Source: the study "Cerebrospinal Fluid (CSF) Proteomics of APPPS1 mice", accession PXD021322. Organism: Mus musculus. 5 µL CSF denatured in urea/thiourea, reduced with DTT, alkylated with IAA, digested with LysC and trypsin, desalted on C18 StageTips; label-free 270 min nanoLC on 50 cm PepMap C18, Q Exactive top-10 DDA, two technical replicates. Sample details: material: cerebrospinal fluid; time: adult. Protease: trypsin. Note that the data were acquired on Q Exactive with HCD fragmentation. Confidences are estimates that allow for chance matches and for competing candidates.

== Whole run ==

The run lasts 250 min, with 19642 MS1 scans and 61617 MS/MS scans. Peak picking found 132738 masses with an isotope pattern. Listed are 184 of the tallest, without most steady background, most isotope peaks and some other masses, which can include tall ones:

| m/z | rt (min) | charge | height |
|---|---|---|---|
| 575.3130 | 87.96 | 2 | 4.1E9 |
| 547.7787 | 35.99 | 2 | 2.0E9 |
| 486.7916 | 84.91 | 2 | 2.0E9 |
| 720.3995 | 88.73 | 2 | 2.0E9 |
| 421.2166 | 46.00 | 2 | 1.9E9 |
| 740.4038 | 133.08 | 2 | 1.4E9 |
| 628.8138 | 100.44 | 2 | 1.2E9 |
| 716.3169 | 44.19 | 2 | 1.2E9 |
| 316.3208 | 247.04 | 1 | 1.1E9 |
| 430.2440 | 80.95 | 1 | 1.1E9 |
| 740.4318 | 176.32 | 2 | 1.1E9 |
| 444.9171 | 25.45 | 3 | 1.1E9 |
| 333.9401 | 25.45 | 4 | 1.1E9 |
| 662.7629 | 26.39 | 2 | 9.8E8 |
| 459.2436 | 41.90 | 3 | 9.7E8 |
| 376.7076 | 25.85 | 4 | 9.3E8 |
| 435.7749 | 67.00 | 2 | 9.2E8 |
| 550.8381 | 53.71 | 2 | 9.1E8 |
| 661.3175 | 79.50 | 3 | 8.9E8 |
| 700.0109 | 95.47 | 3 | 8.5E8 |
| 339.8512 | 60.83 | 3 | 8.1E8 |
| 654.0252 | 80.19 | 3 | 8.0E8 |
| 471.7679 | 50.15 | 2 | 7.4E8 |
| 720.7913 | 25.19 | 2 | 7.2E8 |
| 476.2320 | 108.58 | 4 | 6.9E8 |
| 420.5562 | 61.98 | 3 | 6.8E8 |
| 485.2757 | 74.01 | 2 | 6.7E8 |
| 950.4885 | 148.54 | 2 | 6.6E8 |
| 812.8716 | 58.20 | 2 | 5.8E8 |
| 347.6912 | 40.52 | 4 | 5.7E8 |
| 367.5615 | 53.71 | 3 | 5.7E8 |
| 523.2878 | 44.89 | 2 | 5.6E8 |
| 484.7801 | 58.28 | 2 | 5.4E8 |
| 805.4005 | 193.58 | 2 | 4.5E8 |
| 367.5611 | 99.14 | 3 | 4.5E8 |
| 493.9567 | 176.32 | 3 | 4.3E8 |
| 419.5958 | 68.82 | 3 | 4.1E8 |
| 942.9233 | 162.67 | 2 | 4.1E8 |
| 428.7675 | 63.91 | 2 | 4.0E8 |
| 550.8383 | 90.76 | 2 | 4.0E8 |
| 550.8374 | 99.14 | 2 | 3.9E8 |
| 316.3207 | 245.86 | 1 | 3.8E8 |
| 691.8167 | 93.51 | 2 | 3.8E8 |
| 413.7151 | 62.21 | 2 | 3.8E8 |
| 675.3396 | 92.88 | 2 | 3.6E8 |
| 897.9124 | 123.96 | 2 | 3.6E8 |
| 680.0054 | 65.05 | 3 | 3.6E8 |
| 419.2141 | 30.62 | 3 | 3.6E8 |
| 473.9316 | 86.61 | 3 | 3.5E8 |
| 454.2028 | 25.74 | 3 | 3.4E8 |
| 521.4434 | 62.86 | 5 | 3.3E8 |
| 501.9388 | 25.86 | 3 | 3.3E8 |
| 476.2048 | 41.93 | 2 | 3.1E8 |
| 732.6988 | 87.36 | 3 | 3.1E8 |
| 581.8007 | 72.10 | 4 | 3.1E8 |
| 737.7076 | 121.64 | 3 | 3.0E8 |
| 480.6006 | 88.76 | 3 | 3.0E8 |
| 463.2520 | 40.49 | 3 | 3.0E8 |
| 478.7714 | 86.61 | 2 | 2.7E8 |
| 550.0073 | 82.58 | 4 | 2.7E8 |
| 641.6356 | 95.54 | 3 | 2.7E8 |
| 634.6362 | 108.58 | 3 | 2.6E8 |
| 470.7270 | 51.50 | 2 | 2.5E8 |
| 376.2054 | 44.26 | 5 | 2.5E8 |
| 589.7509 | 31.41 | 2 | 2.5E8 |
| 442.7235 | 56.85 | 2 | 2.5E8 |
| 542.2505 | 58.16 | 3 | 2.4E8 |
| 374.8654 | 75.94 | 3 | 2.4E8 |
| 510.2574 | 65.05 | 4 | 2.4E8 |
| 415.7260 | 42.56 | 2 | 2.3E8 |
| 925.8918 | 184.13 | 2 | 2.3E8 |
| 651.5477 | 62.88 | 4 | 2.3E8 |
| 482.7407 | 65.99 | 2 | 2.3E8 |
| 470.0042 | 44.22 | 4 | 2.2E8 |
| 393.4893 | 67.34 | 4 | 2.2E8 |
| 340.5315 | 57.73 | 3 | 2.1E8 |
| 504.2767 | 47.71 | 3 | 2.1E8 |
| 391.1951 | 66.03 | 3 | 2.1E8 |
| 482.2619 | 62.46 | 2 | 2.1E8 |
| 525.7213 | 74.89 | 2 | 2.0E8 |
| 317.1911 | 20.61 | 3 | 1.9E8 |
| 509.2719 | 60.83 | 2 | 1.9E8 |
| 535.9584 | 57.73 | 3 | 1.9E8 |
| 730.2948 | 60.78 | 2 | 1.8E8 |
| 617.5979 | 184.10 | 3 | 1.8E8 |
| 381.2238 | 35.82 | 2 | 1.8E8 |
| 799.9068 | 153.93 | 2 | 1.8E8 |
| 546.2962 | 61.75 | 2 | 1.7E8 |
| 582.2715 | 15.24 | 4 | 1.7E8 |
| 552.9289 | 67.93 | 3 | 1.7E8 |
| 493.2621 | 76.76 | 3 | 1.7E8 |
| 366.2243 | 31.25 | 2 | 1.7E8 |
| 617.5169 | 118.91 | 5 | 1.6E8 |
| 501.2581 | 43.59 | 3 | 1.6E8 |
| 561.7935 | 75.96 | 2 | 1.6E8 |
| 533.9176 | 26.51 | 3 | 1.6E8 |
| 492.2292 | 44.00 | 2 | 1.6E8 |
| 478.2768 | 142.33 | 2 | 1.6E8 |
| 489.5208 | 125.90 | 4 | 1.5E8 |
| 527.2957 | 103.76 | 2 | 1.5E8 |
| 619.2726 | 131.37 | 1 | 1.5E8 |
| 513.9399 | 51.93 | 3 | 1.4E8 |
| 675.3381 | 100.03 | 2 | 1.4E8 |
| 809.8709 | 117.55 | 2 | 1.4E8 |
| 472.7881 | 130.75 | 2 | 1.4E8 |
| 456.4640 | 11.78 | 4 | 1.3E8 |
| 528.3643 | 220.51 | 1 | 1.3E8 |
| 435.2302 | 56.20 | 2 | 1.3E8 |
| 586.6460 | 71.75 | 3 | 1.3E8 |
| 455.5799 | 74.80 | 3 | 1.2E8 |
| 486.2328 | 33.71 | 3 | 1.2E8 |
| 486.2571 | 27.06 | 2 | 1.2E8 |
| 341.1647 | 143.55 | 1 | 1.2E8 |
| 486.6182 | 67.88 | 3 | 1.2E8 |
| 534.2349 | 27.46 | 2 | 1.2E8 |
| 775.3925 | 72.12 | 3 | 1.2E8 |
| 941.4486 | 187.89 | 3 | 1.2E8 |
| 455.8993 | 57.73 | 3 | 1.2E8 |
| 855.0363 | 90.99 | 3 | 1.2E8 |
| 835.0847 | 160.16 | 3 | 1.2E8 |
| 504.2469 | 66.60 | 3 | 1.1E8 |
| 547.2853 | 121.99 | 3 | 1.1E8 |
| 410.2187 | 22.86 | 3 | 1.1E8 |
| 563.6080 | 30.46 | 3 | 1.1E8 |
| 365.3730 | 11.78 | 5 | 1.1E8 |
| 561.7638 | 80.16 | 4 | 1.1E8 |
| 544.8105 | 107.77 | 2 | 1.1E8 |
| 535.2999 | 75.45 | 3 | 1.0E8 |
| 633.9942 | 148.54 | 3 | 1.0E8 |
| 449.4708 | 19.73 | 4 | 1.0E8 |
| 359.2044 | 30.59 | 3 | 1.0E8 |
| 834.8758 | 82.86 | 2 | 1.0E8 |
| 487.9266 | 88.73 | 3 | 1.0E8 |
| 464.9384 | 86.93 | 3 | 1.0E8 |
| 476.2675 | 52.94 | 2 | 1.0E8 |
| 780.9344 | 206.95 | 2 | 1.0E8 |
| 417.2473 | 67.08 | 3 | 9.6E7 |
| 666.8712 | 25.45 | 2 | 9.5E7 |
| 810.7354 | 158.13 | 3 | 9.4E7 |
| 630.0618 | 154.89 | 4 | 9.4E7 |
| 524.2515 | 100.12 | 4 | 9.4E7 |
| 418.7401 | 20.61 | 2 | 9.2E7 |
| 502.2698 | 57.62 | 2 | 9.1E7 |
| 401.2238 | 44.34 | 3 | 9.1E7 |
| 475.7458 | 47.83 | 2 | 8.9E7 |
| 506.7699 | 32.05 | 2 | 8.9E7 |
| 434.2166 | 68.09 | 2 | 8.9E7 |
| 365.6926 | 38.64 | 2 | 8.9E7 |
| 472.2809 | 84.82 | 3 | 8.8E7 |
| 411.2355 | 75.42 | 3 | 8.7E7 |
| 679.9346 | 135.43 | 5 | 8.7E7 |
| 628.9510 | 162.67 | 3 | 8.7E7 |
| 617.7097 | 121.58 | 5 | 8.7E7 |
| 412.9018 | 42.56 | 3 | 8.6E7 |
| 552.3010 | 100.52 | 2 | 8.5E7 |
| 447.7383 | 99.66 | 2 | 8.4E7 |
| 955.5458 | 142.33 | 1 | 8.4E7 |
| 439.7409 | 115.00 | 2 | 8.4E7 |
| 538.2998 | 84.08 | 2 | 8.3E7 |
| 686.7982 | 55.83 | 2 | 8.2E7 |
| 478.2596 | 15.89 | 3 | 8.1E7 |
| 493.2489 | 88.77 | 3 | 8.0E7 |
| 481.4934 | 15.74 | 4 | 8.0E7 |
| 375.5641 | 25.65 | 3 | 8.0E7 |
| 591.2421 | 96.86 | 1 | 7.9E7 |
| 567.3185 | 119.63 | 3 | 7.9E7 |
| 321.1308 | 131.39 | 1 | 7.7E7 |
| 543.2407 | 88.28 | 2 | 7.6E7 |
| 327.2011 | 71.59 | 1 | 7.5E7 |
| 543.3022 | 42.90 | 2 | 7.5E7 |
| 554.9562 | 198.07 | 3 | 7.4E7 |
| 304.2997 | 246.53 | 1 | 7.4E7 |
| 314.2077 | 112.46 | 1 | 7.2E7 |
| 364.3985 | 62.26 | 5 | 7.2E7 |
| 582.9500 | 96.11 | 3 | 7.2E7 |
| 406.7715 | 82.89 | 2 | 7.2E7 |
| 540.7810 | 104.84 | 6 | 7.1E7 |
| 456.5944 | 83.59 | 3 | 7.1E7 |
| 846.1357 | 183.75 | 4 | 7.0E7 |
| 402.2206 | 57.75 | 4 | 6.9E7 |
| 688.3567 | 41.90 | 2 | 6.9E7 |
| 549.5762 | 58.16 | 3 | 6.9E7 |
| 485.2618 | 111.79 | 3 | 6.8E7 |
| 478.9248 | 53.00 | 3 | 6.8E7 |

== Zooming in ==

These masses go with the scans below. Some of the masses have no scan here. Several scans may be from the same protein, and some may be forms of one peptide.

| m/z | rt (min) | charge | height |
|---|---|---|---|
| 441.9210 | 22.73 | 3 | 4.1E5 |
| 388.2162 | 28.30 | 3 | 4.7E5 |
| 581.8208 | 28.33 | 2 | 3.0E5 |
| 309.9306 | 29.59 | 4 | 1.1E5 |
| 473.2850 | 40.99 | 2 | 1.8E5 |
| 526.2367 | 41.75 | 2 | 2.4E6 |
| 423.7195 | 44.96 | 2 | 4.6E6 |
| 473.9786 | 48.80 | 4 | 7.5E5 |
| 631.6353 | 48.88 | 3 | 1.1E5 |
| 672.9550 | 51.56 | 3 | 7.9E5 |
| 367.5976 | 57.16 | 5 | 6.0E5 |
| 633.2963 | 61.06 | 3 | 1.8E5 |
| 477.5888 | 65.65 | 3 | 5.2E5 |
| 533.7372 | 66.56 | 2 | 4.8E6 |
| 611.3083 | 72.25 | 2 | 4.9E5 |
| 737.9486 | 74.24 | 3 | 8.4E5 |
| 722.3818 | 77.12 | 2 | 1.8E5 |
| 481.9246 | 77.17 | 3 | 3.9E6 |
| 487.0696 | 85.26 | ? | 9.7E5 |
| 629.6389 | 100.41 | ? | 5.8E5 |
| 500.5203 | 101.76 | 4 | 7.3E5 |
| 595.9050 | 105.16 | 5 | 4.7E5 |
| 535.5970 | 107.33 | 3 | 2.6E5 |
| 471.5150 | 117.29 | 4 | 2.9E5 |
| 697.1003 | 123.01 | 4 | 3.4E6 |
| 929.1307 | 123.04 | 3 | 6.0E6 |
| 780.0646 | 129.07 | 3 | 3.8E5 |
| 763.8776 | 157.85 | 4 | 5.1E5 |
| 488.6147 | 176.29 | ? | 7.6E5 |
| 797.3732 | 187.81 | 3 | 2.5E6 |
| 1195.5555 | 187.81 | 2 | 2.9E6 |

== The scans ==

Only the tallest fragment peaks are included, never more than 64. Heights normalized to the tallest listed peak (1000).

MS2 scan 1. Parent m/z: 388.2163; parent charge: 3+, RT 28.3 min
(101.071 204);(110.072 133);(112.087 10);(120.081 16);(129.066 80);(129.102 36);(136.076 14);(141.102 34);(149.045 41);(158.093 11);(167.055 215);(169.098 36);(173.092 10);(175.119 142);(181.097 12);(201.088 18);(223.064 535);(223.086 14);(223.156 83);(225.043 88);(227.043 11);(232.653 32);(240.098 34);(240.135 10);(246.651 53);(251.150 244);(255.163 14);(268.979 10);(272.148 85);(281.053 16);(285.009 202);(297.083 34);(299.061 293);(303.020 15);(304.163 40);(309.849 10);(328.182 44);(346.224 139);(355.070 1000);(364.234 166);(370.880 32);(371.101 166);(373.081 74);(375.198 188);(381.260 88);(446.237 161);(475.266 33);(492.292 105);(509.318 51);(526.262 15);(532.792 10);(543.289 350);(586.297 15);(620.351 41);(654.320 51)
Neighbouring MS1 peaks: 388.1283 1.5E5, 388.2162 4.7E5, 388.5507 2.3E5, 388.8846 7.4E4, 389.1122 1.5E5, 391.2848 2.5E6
Interpreted peaks: 175.119 is y1 | 304.163 is y2 | 375.198 is y3 | 446.237 is y4 | 543.289 is y5 | 272.148 is y5^2 | 251.150 is b2 | 364.234 is b3 | 492.292 is b4 | 246.651 is b4^2 | 620.351 is b5 | 158.093 is y1-NH3 | 526.262 is y5-NH3 | 654.320 is y6-NH3 | 346.224 is b3-H2O | 475.266 is b4-NH3 | 223.156 is a2 | 240.135 is PAA internal | 101.071 is Imm-Q | 110.072 is Imm-H | 112.087 is Imm-R-NH3
Best candidate: HLLQQPAAER (0.99)

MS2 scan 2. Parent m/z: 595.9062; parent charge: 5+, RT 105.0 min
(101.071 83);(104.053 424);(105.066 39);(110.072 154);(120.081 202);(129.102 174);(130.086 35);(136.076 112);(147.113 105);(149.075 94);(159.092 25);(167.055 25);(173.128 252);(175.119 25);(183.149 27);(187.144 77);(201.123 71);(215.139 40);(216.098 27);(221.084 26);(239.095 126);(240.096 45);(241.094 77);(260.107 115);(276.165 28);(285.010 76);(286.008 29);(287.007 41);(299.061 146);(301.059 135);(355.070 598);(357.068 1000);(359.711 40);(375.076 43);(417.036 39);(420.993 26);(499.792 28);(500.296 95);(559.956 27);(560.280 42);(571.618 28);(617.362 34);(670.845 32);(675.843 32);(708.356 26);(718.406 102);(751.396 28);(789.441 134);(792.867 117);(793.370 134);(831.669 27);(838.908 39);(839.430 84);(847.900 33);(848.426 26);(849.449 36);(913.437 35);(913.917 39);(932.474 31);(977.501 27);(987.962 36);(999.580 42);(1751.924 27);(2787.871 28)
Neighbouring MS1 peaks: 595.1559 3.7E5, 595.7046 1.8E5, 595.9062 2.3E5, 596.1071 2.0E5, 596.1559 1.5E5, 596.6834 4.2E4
Interpreted peaks: 147.113 is y1 | 617.362 is y5 | 718.406 is y6 | 359.711 is y6^2 | 789.441 is y7 | 999.580 is y9 | 500.296 is y9^2 | 260.107 is b2 | 571.618 is b15^3 | 987.962 is b17^2 | 129.102 is y1-H2O | 130.086 is y1-NH3 | 847.900 is b15-H2O^2 | 913.437 is b16-H2O^2 | 913.917 is b16-NH3^2 | 101.071 is Imm-Q | 104.053 is Imm-M | 110.072 is Imm-H
Best candidate: MQTTIKENVDNLHTSMMPLATNLKDK selected as M+2 (0.90)

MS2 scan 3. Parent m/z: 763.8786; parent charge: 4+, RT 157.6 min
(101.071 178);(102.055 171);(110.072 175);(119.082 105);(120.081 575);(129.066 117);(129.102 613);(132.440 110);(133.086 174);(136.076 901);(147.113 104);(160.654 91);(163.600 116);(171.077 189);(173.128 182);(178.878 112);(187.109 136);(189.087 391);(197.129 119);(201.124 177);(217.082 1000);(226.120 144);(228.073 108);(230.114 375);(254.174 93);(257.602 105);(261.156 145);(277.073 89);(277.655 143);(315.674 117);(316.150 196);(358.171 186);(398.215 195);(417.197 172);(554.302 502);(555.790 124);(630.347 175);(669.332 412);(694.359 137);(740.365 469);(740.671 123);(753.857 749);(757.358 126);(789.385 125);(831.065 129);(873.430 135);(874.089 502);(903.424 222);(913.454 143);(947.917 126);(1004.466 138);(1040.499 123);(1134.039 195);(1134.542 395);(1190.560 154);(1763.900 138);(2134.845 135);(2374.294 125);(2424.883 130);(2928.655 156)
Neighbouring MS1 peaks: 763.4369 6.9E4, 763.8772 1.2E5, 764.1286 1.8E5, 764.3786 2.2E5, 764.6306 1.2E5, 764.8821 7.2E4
Interpreted peaks: 147.113 is y1 | 261.156 is y2 | 398.215 is y3 | 554.302 is y5 | 277.655 is y5^2 | 669.332 is y6 | 740.365 is y7 | 903.424 is y8 | 1004.466 is y9 | 1134.039 is y21^2 | 217.082 is b2 | 316.150 is b3 | 417.197 is b4 | 873.430 is b8 | 129.102 is y1-H2O | 189.087 is a2 | 173.128 is VT-CO internal | 201.124 is VT internal | 230.114 is TQ internal | 358.171 is TQQ internal | 101.071 is Imm-Q | 110.072 is Imm-H | 120.081 is Imm-F | 136.076 is Imm-Y | 1134.542 is y21^2 iso1
Best candidate: TDVTQQLSTLFQDKLGDASTYADGVHNK (0.90)

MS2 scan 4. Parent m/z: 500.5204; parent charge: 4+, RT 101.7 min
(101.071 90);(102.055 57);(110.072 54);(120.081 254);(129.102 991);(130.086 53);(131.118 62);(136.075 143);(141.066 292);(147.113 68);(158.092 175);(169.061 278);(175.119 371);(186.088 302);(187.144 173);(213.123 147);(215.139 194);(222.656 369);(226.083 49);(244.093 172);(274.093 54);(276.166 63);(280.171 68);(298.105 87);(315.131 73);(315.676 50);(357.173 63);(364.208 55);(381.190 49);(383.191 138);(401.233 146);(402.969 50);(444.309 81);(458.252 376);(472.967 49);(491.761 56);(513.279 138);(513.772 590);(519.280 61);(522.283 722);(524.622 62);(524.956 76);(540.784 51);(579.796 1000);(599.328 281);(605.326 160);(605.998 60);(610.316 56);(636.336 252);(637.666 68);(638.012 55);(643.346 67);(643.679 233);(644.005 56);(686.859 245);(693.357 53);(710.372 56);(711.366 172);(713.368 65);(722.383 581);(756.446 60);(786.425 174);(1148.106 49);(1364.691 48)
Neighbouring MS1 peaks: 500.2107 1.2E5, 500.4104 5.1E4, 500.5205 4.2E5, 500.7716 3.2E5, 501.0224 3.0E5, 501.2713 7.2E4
Interpreted peaks: 175.119 is y1 | 444.309 is y3 | 222.656 is y3^2 | 280.171 is y4^2 | 401.233 is y6^2 | 458.252 is y7^2 | 522.283 is y8^2 | 579.796 is y9^2 | 636.336 is y10^2 | 686.859 is y11^2 | 722.383 is y12^2 | 786.425 is y13^2 | 524.622 is y13^3 | 605.326 is y15^3 | 643.346 is y16^3 | 186.088 is b2 | 315.131 is b3 | 513.279 is y8-H2O^2 | 513.772 is y8-NH3^2 | 169.061 is b2-NH3 | 298.105 is b3-NH3 | 610.316 is b6-NH3 | 711.366 is b7-NH3 | 158.092 is a2 | 187.144 is TI-CO internal | 215.139 is TI internal | 226.083 is NE-H2O internal | 244.093 is NE internal | 101.071 is Imm-Q | 102.055 is Imm-E | 524.956 is y13^3 iso1
Best candidate: ANELKATIDQNLEDLRR (0.99)

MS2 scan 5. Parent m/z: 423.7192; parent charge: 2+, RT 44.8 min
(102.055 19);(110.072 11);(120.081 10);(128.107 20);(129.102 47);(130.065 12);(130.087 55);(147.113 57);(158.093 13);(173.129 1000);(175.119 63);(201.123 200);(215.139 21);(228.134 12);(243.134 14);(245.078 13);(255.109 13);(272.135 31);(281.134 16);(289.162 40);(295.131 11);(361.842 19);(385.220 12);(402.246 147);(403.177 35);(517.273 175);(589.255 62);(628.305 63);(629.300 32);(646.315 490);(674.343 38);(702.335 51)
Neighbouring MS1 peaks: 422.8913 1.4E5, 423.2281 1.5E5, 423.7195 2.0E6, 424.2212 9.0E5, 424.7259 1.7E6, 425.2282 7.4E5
Interpreted peaks: 175.119 is y1 | 289.162 is y2 | 402.246 is y3 | 517.273 is y4 | 646.315 is y5 | 201.123 is b2 | 158.093 is y1-NH3 | 272.135 is y2-NH3 | 385.220 is y3-NH3 | 628.305 is y5-H2O | 173.129 is a2 | 215.139 is LE-CO internal | 228.134 is LN internal | 243.134 is LE internal | 245.078 is ED internal | 102.055 is Imm-E
Best candidate: SLEDLNR (0.99)

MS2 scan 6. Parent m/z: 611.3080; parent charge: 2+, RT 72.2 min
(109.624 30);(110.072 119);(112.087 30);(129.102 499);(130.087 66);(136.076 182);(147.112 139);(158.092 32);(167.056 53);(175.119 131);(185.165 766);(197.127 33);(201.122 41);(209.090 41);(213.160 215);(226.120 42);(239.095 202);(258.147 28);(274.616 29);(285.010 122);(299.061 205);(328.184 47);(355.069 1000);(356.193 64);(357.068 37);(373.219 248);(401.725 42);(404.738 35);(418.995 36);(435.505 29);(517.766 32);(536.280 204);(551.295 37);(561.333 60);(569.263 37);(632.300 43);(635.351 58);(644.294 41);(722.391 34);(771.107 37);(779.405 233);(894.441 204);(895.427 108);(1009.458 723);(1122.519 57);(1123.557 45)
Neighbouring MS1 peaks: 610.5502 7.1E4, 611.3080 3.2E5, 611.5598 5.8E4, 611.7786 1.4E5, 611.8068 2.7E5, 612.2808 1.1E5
Interpreted peaks: 175.119 is y1 | 373.219 is y3 | 536.280 is y4 | 635.351 is y5 | 722.391 is y6 | 779.405 is y7 | 894.441 is y8 | 1009.458 is y9 | 213.160 is b2 | 328.184 is b3 | 158.092 is y1-NH3 | 356.193 is y3-NH3 | 569.263 is b6-H2O | 185.165 is a2 | 112.087 is Imm-R-NH3 | 136.076 is Imm-Y
Best candidate: VLDDGSVYPTR (0.99)

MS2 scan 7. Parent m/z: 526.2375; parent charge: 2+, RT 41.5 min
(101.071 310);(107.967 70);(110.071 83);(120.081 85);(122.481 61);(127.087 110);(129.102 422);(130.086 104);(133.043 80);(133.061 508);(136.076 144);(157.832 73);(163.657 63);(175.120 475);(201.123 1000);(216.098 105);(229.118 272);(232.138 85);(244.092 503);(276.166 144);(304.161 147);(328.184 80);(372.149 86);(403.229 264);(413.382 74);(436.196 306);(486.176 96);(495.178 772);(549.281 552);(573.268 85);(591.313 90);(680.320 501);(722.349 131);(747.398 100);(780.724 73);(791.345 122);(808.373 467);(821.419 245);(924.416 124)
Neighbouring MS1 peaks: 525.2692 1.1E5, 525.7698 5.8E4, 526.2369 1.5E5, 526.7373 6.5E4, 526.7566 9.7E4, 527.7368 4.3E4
Interpreted peaks: 175.120 is y1 | 276.166 is y2 | 436.196 is y3 | 549.281 is y4 | 680.320 is y5 | 808.373 is y6 | 244.092 is b2 | 372.149 is b3 | 791.345 is y6-NH3 | 216.098 is a2 | 101.071 is Imm-Q | 133.043 is Imm-C(cam)
Best candidate: DQQMLC[Carbamidomethyl]TR (0.99)
Another precursor seems to contribute: DIVMTQSQK, charge 2, m/z 525.27; its peaks: 229.118 is b2 | 328.184 is b3 | 591.313 is y5 | 722.349 is y6 | 821.419 is y7

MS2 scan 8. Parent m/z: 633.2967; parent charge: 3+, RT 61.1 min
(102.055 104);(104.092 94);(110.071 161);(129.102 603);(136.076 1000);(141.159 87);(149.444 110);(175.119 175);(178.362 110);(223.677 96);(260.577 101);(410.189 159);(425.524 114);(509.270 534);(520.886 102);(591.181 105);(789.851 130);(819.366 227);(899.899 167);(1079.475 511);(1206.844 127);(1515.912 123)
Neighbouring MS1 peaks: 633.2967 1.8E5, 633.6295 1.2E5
Interpreted peaks: 175.119 is y1 | 819.366 is y7 | 410.189 is y7^2 | 1079.475 is y9 | 789.851 is y14^2 | 899.899 is y16^2 | 129.102 is a2 | 102.055 is Imm-E | 136.076 is Imm-Y
Best candidate: VGYGEQGKPYPMTDAER (0.90)

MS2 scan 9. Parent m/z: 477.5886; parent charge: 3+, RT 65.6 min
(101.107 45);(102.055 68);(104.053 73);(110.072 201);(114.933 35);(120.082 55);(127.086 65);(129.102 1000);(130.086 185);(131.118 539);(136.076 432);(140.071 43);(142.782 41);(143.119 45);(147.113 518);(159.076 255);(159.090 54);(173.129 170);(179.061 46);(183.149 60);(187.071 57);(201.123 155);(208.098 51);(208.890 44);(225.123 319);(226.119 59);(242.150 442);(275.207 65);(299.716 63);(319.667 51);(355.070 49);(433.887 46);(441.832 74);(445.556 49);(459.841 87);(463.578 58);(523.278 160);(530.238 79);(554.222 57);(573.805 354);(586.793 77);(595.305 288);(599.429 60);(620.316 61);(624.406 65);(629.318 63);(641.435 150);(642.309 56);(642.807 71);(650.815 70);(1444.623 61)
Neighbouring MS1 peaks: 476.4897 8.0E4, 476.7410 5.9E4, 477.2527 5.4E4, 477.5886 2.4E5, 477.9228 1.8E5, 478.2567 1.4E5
Interpreted peaks: none
Best candidate: unidentified

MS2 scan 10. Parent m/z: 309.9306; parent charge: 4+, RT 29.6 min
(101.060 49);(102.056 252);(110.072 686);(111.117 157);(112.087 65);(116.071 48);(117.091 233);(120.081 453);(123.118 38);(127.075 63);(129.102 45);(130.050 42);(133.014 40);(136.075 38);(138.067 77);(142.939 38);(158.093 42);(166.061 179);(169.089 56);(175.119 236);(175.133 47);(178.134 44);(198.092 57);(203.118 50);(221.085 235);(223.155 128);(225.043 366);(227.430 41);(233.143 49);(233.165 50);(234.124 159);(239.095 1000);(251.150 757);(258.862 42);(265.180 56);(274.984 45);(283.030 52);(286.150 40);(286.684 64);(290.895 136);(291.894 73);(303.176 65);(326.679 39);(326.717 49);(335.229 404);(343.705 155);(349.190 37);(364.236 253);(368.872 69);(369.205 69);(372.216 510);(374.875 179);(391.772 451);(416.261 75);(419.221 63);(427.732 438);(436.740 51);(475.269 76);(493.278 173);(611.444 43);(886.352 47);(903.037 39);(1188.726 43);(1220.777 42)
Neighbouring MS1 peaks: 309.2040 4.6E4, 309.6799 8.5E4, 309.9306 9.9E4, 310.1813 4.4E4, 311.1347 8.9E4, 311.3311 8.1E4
Interpreted peaks: 175.119 is y1 | 303.176 is y2 | 416.261 is y3 | 286.684 is y4^2 | 343.705 is y5^2 | 372.216 is y6^2 | 436.740 is y7^2 | 374.875 is y9^3 | 251.150 is b2 | 364.236 is b3 | 493.278 is b4 | 158.093 is y1-NH3 | 286.150 is y2-NH3 | 427.732 is y7-H2O^2 | 475.269 is b4-H2O | 223.155 is a2 | 102.056 is Imm-E | 110.072 is Imm-H | 112.087 is Imm-R-NH3
Best candidate: LHLEGNRLQR selected as M+1 (0.99)

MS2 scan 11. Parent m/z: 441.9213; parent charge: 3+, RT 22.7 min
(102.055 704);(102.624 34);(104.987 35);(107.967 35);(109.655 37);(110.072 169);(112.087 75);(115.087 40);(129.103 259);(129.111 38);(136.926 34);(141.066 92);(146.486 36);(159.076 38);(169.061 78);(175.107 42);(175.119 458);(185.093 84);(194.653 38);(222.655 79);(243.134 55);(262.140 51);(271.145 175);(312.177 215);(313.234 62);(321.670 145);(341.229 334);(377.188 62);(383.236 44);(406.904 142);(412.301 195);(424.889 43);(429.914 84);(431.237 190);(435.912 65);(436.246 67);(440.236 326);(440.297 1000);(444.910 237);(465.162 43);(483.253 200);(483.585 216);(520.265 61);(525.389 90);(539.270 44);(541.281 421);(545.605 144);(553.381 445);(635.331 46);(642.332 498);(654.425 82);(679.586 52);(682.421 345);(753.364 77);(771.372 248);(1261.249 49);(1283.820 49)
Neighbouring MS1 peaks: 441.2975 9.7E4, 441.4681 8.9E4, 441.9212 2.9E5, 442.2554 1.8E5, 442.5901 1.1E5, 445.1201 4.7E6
Interpreted peaks: 175.119 is y1 | 312.177 is y2 | 440.236 is y3 | 541.281 is y4 | 271.145 is y4^2 | 642.332 is y5 | 321.670 is y5^2 | 771.372 is y6 | 341.229 is b3 | 440.297 is b4 | 553.381 is b5 | 682.421 is b6 | 262.140 is y4-H2O^2 | 753.364 is y6-H2O | 377.188 is y6-H2O^2 | 383.236 is b7-H2O^2 | 313.234 is a3 | 412.301 is a4 | 525.389 is a5 | 654.425 is a6 | 435.912 is prec-H2O^3 | 436.246 is prec-NH3^3 | 243.134 is LE internal | 102.055 is Imm-E | 110.072 is Imm-H | 112.087 is Imm-R-NH3
Best candidate: RAIVLETTQHR (0.99)

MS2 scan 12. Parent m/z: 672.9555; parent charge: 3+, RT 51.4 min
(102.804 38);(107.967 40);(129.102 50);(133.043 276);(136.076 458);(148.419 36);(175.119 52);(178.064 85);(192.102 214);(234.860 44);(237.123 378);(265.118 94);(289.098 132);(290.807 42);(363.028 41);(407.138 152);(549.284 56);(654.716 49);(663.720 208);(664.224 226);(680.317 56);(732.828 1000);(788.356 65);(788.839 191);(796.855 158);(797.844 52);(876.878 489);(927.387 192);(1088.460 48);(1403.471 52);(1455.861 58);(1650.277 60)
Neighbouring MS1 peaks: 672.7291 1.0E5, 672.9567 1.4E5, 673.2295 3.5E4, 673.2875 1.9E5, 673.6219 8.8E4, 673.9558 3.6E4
Compared with scan 7, the neutral mass is about 965.38 Da heavier. Recurring here: that scan's y1, y4 and y5.
Interpreted peaks: 175.119 is y1 | 549.284 is y4 | 680.317 is y5 | 732.828 is y11^2 | 796.855 is y12^2 | 876.878 is y13^2 | 927.387 is y14^2 | 265.118 is b2 | 788.356 is y12-NH3^2 | 407.138 is b3-H2O | 237.123 is a2 | 289.098 is C[Carbamidomethyl]Q internal | 133.043 is Imm-C(cam) | 136.076 is Imm-Y
Best candidate: YTC[Carbamidomethyl]QPC[Carbamidomethyl]RDQQMLC[Carbamidomethyl]TR (0.99)

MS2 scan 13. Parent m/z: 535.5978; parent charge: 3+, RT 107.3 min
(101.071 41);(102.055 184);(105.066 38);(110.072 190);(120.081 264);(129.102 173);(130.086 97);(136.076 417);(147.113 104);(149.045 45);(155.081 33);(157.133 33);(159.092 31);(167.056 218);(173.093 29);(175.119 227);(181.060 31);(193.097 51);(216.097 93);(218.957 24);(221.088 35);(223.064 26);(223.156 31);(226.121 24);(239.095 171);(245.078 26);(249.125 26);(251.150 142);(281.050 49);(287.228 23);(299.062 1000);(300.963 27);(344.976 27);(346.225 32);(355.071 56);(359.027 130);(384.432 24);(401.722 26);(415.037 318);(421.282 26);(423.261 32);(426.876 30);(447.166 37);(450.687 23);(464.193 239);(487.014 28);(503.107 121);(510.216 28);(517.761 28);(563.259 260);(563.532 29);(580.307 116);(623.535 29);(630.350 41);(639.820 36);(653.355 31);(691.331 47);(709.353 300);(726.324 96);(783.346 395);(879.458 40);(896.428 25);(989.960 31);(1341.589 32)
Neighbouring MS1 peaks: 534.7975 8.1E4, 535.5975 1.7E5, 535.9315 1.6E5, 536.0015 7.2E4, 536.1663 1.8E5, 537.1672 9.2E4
Interpreted peaks: 175.119 is y1 | 464.193 is y3 | 563.259 is y4 | 726.324 is y5 | 783.346 is y6 | 896.428 is y7 | 251.150 is b2 | 580.307 is b5 | 709.353 is b6 | 879.458 is b8 | 447.166 is y3-NH3 | 346.225 is b3-H2O | 223.156 is a2 | 102.055 is Imm-E | 110.072 is Imm-H | 136.076 is Imm-Y
Best candidate: HLLTDELGYVC[Carbamidomethyl]ER (0.99)

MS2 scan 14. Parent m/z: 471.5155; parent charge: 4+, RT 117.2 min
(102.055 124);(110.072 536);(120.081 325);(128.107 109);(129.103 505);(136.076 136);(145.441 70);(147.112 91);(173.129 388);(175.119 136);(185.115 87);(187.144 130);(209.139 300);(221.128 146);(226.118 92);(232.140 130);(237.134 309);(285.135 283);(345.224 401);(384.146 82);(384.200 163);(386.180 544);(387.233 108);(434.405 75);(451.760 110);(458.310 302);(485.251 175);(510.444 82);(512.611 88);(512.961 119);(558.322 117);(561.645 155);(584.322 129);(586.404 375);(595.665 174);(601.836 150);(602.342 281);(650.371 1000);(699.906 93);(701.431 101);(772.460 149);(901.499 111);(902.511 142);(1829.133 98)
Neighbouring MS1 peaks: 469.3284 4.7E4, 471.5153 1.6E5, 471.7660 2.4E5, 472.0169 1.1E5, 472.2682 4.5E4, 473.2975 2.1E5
Interpreted peaks: 175.119 is y1 | 232.140 is y2 | 345.224 is y3 | 458.310 is y4 | 586.404 is y5 | 701.431 is y6 | 772.460 is y7 | 901.499 is y8 | 558.322 is y10^2 | 601.836 is y11^2 | 650.371 is y12^2 | 699.906 is y13^2 | 561.645 is y15^3 | 485.251 is b4 | 584.322 is b5 | 173.129 is a2 | 209.139 is HV-CO internal | 237.134 is HV internal | 285.135 is FH internal | 384.200 is FHV internal | 386.180 is TFH internal | 102.055 is Imm-E | 110.072 is Imm-H | 120.081 is Imm-F
Best candidate: VTFHVPSTLEADKIIGR (0.99)

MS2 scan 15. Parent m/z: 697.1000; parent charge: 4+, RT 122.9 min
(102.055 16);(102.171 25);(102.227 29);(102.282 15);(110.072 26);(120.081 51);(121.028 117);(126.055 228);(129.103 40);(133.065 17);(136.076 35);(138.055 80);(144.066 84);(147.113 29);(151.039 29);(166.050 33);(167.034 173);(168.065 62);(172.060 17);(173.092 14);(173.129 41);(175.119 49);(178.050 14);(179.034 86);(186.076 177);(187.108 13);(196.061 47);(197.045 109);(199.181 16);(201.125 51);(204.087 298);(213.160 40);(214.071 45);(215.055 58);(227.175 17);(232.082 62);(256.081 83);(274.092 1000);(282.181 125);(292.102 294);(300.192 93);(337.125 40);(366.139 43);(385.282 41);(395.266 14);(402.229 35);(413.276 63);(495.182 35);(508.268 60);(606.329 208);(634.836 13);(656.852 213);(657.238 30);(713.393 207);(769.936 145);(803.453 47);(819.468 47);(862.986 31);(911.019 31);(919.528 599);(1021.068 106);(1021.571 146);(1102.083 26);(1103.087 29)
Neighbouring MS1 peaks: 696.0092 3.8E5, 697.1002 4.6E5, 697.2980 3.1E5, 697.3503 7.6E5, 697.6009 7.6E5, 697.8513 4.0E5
Interpreted peaks: 175.119 is y1 | 803.453 is y7 | 402.229 is y7^2 | 508.268 is y9^2 | 606.329 is y11^2 | 656.852 is y12^2 | 713.393 is y13^2 | 769.936 is y14^2 | 819.468 is y15^2 | 862.986 is y16^2 | 201.125 is b2 | 300.192 is b3 | 413.276 is b4 | 282.181 is b3-H2O | 395.266 is b4-H2O | 173.129 is a2 | 385.282 is a4 | 138.055 is oxonium HexNAc fragment | 144.066 is oxonium HexNAc fragment | 168.065 is oxonium HexNAc-2H2O | 186.076 is oxonium HexNAc-H2O | 204.087 is oxonium HexNAc | 274.092 is oxonium NeuAc-H2O | 292.102 is oxonium NeuAc | 366.139 is oxonium HexHexNAc | 657.238 is oxonium HexHexNAcNeuAc | 919.528 is Y0^2 | 1021.068 is Y1^2 | 173.092 is AT internal | 187.108 is SV internal | 199.181 is LI-CO internal | 213.160 is VL internal | 227.175 is LI internal | 1021.571 is Y1^2 iso1
Best candidate: LSVLITPVPDTQAATRR and O-linked sugar of composition HexNAc1Hex1NeuAc2 (+947.323 Da), position not fixed by the fragments (0.90)

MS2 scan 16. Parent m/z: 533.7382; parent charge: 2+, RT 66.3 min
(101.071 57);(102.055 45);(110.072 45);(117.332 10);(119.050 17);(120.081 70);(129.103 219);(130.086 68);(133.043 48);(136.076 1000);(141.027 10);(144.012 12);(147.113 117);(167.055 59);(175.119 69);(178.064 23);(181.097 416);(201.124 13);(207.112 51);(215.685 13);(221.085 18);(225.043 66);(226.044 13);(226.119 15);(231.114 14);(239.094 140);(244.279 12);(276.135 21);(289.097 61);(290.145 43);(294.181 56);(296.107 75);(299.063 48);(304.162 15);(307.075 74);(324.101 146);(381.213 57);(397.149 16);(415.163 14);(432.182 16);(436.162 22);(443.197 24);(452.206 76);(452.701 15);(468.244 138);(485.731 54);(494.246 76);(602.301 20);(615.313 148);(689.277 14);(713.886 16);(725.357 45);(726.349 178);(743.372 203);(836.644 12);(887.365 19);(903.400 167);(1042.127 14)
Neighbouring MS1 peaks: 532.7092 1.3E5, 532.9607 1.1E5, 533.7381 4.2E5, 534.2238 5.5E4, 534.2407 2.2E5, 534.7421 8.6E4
Interpreted peaks: 147.113 is y1 | 294.181 is y2 | 381.213 is y3 | 468.244 is y4 | 615.313 is y5 | 743.372 is y6 | 903.400 is y7 | 452.206 is y7^2 | 324.101 is b2 | 129.103 is y1-H2O | 130.086 is y1-NH3 | 725.357 is y6-H2O | 726.349 is y6-NH3 | 443.197 is y7-H2O^2 | 296.107 is a2 | 276.135 is QF internal | 289.097 is C[Carbamidomethyl]Q internal | 436.162 is C[Carbamidomethyl]QF internal | 101.071 is Imm-Q | 120.081 is Imm-F | 133.043 is Imm-C(cam) | 136.076 is Imm-Y
Best candidate: YC[Carbamidomethyl]QFSSFK (0.99)

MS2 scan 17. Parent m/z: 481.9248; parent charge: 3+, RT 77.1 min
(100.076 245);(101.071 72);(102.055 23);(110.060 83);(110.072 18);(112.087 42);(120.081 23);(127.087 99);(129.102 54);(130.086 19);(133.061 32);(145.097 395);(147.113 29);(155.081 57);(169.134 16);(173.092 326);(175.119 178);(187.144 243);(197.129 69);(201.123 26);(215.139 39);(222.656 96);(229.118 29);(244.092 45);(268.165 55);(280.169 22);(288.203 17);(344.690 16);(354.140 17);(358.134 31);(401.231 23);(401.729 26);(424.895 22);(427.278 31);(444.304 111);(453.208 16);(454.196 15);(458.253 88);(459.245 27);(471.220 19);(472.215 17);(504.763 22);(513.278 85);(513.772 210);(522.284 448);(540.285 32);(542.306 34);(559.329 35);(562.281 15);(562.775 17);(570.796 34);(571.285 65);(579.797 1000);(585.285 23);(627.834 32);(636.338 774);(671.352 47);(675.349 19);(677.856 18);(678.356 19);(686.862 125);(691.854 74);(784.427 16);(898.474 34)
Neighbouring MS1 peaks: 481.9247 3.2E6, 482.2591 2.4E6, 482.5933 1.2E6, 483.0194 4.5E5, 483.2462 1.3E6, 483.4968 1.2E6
Against scan 4, this peptide measures about 555.30 Da lighter. Recurring here: that scan's y3^2, y4^2, y6^2, y7^2, y8^2, y9^2, y10^2 and y11^2.
Interpreted peaks: 175.119 is y1 | 444.304 is y3 | 222.656 is y3^2 | 559.329 is y4 | 280.169 is y4^2 | 344.690 is y5^2 | 401.231 is y6^2 | 458.253 is y7^2 | 522.284 is y8^2 | 579.797 is y9^2 | 636.338 is y10^2 | 686.862 is y11^2 | 173.092 is b2 | 427.278 is y3-NH3 | 542.306 is y4-NH3 | 671.352 is y5-NH3 | 784.427 is y6-NH3 | 898.474 is y7-NH3 | 513.278 is y8-H2O^2 | 513.772 is y8-NH3^2 | 570.796 is y9-H2O^2 | 571.285 is y9-NH3^2 | 677.856 is y11-H2O^2 | 678.356 is y11-NH3^2 | 155.081 is b2-H2O | 268.165 is b3-H2O | 145.097 is a2 | 187.144 is TI-CO internal | 197.129 is TI-H2O internal | 201.123 is ID-CO internal | 215.139 is TI internal | 229.118 is ID internal | 244.092 is DQ internal | 358.134 is DQN internal | 471.220 is IDQN internal | 101.071 is Imm-Q | 102.055 is Imm-E | 112.087 is Imm-R-NH3
Best candidate: ATIDQNLEDLRR (0.99)

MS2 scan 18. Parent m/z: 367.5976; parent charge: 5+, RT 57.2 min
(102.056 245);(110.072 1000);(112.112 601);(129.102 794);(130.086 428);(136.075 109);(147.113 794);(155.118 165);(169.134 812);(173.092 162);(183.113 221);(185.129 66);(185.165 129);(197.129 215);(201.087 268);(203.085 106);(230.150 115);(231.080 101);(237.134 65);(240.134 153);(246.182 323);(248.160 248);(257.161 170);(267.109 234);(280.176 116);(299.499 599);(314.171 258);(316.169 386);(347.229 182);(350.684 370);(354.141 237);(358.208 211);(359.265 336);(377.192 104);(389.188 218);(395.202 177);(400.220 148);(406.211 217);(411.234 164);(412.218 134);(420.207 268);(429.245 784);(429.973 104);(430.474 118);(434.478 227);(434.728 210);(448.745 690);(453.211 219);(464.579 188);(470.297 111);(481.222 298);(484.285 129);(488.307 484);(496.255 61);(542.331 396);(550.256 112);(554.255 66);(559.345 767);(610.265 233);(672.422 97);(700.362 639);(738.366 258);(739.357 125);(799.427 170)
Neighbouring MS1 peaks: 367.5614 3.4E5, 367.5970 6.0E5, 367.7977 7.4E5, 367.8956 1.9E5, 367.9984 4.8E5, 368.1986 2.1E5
Interpreted peaks: 147.113 is y1 | 429.245 is y4 | 314.171 is y6^2 | 799.427 is y15^2 | 237.134 is b2 | 481.222 is b4 | 738.366 is b6 | 420.207 is b7^2 | 129.102 is y1-H2O | 130.086 is y1-NH3 | 411.234 is y4-H2O | 412.218 is y4-NH3 | 110.072 is Imm-H
Best candidate: VHPM[Oxidation]TRTPALSPTQPGK (0.45) or something unlisted (0.55)

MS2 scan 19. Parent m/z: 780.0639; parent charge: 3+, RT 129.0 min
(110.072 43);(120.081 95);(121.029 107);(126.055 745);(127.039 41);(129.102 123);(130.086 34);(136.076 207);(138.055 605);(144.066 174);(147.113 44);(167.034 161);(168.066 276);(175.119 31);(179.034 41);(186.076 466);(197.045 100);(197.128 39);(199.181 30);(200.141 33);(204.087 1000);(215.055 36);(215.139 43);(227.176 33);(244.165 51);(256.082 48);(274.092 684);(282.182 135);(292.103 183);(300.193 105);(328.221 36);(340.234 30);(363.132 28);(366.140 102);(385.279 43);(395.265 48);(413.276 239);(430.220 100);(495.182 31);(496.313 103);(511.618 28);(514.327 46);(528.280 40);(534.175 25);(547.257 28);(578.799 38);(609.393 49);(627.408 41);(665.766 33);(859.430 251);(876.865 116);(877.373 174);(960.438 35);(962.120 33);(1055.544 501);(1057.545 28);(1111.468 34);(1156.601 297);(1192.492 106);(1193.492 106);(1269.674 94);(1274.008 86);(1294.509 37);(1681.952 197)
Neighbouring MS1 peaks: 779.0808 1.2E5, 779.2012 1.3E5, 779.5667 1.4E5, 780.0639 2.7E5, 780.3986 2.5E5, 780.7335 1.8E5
Interpreted peaks: 175.119 is y1 | 859.430 is y8 | 430.220 is y8^2 | 1055.544 is y10 | 528.280 is y10^2 | 1156.601 is y11 | 578.799 is y11^2 | 1269.674 is y12 | 300.193 is b3 | 413.276 is b4 | 627.408 is b6 | 282.182 is b3-H2O | 395.265 is b4-H2O | 609.393 is b6-H2O | 385.279 is a4 | 138.055 is oxonium HexNAc fragment | 144.066 is oxonium HexNAc fragment | 168.066 is oxonium HexNAc-2H2O | 186.076 is oxonium HexNAc-H2O | 204.087 is oxonium HexNAc | 274.092 is oxonium NeuAc-H2O | 292.103 is oxonium NeuAc | 366.140 is oxonium HexHexNAc | 1681.952 is Y0 | 197.128 is PV internal | 199.181 is LI-CO internal | 215.139 is IT internal | 227.176 is LI internal | 328.221 is LIT internal
Best candidate: LSVLITPVPDTQAATR with O-linked sugar of composition HexNAc1Hex1NeuAc1 (+656.228 Da) (unlocalised) (0.90)

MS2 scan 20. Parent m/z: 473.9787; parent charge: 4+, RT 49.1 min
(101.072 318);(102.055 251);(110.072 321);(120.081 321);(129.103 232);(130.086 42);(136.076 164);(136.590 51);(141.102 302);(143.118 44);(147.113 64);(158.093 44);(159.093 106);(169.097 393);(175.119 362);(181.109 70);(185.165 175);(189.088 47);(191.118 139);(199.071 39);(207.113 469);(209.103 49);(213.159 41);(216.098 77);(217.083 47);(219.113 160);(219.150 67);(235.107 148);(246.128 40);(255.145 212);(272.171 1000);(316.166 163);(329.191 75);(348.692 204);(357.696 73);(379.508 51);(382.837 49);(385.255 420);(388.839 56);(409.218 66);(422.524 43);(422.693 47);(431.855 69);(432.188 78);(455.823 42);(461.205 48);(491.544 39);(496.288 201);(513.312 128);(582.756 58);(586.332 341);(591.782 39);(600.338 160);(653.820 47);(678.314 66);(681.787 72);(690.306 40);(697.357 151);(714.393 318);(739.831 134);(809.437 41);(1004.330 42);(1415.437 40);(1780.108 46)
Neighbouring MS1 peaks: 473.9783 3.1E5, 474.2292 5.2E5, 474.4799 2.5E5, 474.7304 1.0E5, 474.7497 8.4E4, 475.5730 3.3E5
Interpreted peaks: 175.119 is y1 | 272.171 is y2 | 136.590 is y2^2 | 385.255 is y3 | 513.312 is y4 | 600.338 is y5 | 739.831 is y13^2 | 169.097 is b2 | 316.166 is b3 | 582.756 is b11^2 | 388.839 is b11^3 | 431.855 is b12^3 | 158.093 is y1-NH3 | 255.145 is y2-NH3 | 496.288 is y4-NH3 | 681.787 is b13-H2O^2 | 141.102 is a2 | 189.088 is SE-CO internal | 191.118 is AF-CO internal | 199.071 is SE-H2O internal | 216.098 is SQ internal | 217.083 is SE internal | 219.113 is AF internal | 101.072 is Imm-Q | 102.055 is Imm-E | 110.072 is Imm-H | 120.081 is Imm-F | 432.188 is b12^3 iso1
Best candidate: PAFVGSHDHSEESQLPR (0.99)

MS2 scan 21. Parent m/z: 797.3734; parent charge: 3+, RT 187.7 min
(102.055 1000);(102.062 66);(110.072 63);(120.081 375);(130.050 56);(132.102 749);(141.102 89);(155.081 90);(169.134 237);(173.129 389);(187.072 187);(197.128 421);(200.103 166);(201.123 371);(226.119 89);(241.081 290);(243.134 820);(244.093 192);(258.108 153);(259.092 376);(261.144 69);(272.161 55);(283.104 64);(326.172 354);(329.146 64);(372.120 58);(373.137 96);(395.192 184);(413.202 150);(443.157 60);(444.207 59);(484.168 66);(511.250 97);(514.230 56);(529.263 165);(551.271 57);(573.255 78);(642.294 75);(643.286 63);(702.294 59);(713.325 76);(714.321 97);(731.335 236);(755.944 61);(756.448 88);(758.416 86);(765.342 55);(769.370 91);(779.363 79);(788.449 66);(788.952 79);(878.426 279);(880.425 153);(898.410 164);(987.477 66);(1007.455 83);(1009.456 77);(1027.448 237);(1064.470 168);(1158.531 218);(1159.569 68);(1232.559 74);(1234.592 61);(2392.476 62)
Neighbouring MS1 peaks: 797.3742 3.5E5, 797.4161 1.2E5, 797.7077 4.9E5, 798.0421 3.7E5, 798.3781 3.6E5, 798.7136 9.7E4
Interpreted peaks: 132.102 is y1 | 261.144 is y2 | 201.123 is b2 | 272.161 is b3 | 529.263 is b5 | 731.335 is b7 | 1007.455 is b9 | 1064.470 is b10 | 1232.559 is b12 | 243.134 is y2-H2O | 511.250 is b5-H2O | 642.294 is b6-H2O | 643.286 is b6-NH3 | 713.325 is b7-H2O | 714.321 is b7-NH3 | 173.129 is a2 | 226.119 is GPA internal | 244.093 is GGE internal | 326.172 is PVE internal | 329.146 is AQE internal | 373.137 is GGEE internal | 413.202 is PVES internal | 102.055 is Imm-E | 120.081 is Imm-F
Best candidate: SLAQEMAFEGPAPVESLGGEEEI (0.90)

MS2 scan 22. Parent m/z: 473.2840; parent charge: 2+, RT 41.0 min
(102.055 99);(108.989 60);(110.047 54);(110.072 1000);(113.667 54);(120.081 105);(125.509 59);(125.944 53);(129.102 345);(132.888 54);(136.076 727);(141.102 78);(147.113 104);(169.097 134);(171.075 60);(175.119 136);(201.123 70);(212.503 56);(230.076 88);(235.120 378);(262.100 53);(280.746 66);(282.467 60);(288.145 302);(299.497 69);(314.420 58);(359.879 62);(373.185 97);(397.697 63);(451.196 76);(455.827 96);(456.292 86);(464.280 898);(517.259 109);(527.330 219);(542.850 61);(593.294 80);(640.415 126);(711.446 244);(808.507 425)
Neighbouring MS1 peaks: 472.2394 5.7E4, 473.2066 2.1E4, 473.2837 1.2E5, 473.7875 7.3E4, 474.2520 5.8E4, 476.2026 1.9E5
Interpreted peaks: 175.119 is y1 | 456.292 is y4 | 527.330 is y5 | 640.415 is y6 | 711.446 is y7 | 808.507 is y8 | 235.120 is b2 | 288.145 is b3-H2O | 464.280 is prec-H2O^2 | 141.102 is PA-CO internal | 169.097 is PA internal | 110.072 is Imm-H
Best candidate: HPALAAPLR (0.99)

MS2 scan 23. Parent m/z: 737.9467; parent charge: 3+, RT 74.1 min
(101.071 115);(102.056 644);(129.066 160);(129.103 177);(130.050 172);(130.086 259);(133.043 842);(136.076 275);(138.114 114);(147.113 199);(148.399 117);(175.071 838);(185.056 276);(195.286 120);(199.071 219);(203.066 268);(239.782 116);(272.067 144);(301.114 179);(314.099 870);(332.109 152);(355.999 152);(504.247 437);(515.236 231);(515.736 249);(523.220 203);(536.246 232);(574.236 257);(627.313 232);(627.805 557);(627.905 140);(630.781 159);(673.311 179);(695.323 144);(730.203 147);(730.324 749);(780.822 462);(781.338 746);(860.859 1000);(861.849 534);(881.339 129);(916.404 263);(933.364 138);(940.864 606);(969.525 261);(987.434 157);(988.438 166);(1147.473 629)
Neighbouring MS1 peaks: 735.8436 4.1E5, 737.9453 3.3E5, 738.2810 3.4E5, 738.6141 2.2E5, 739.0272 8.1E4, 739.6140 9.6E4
Interpreted peaks: 147.113 is y1 | 536.246 is y4 | 673.311 is y5 | 730.324 is y6 | 916.404 is y7 | 987.434 is y8 | 1147.473 is y9 | 574.236 is y9^2 | 630.781 is y10^2 | 860.859 is y14^2 | 940.864 is y15^2 | 203.066 is b2 | 332.109 is b3 | 129.103 is y1-H2O | 130.086 is y1-NH3 | 185.056 is b2-H2O | 314.099 is b3-H2O | 175.071 is a2 | 301.114 is GDQ internal | 101.071 is Imm-Q | 102.056 is Imm-E | 133.043 is Imm-C(cam) | 988.438 is y8 iso1
Best candidate: DSEC[Carbamidomethyl]C[Carbamidomethyl]GDQLC[Carbamidomethyl]AWGHC[Carbamidomethyl]TQK (0.99)

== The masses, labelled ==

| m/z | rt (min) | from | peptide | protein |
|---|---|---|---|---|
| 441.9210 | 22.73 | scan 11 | RAIVLETTQHR | Cx3cl1 |
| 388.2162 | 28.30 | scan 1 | HLLQQPAAER | Adgrl3 |
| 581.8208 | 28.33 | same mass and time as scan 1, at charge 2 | HLLQQPAAER | Adgrl3 |
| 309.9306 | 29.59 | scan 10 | LHLEGNRLQR selected as M+1 | Lrg1 |
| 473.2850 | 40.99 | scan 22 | HPALAAPLR | Adgrl3 |
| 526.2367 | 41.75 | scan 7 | DQQMLC[Carbamidomethyl]TR | Dkk3 |
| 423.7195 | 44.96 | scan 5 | SLEDLNR | Apoa4 |
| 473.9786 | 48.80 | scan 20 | PAFVGSHDHSEESQLPR | Dkk3 |
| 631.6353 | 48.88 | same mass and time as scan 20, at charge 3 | PAFVGSHDHSEESQLPR | Dkk3 |
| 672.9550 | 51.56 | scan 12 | YTC[Carbamidomethyl]QPC[Carbamidomethyl]RDQQMLC[Carbamidomethyl]TR | Dkk3 |
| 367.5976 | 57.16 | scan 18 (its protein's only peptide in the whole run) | VHPM[Oxidation]TRTPALSPTQPGK (only a guess) | Sspo, if the peptide is right (rests on one peptide) |
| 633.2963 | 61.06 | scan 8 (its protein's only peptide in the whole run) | VGYGEQGKPYPMTDAER | Galnt10 (rests on one peptide) |
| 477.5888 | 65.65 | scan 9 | unassigned | - |
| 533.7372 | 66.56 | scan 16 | YC[Carbamidomethyl]QFSSFK | Dkk3 |
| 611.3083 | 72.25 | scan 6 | VLDDGSVYPTR | Dsc3, a contaminant |
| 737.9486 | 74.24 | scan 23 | DSEC[Carbamidomethyl]C[Carbamidomethyl]GDQLC[Carbamidomethyl]AWGHC[Carbamidomethyl]TQK | Dkk3 |
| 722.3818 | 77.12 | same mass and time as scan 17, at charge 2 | ATIDQNLEDLRR | Apoa4 |
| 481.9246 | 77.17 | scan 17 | ATIDQNLEDLRR | Apoa4 |
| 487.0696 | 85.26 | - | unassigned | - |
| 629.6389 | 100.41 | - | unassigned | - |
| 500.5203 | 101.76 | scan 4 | ANELKATIDQNLEDLRR | Apoa4 |
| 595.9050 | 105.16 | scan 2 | MQTTIKENVDNLHTSMMPLATNLKDK selected as M+2 | Apoa4 |
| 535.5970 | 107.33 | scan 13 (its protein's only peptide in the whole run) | HLLTDELGYVC[Carbamidomethyl]ER | Spring1 (rests on one peptide) |
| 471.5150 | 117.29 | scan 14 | VTFHVPSTLEADKIIGR | Dsc3, a contaminant |
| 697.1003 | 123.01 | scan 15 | LSVLITPVPDTQAATRR with O-linked sugar of composition HexNAc1Hex1NeuAc2 (+947.323 Da) (unlocalised) | Cx3cl1 |
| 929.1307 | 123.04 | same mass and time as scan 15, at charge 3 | LSVLITPVPDTQAATRR, carrying O-linked sugar of composition HexNAc1Hex1NeuAc2 (+947.323 Da) at an undetermined site | Cx3cl1 |
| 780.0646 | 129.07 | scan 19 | LSVLITPVPDTQAATR, carrying O-linked sugar of composition HexNAc1Hex1NeuAc1 (+656.228 Da) at an undetermined site | Cx3cl1 |
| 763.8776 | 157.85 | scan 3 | TDVTQQLSTLFQDKLGDASTYADGVHNK | Apoa4 |
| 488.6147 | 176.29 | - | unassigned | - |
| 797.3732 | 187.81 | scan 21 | SLAQEMAFEGPAPVESLGGEEEI | Dkk3 |
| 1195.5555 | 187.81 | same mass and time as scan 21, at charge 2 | SLAQEMAFEGPAPVESLGGEEEI | Dkk3 |

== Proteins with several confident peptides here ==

- Scans 1 and 22: 2 peptides of Adhesion G protein-coupled receptor L3 (Adgrl3, Q80TS3). These scans cover residues 26-34 and 48-57 of its 1537 residues.
- Scans 2, 3, 4, 5 and 17: 5 peptides of Apolipoprotein A-IV (Apoa4, P06728). These scans cover residues 52-79, 164-189, 205-221 and 288-294 of its 395 residues.
- Scans 6 and 14: 2 peptides of Desmocollin-3 (Dsc3, P55850), a common contaminant. These scans cover residues 35-51 and 73-83 of its 896 residues.
- Scans 7, 12, 16, 20, 21 and 23: 6 peptides of Dickkopf-related protein 3 (Dkk3, Q9QUN9). These scans cover residues 158-198, 286-302 and 327-349 of its 349 residues.
- Scans 11, 15 and 19: 3 peptides of Fractalkine (Cx3cl1, O35188). These scans cover residues 61-71 and 322-338 of its 395 residues.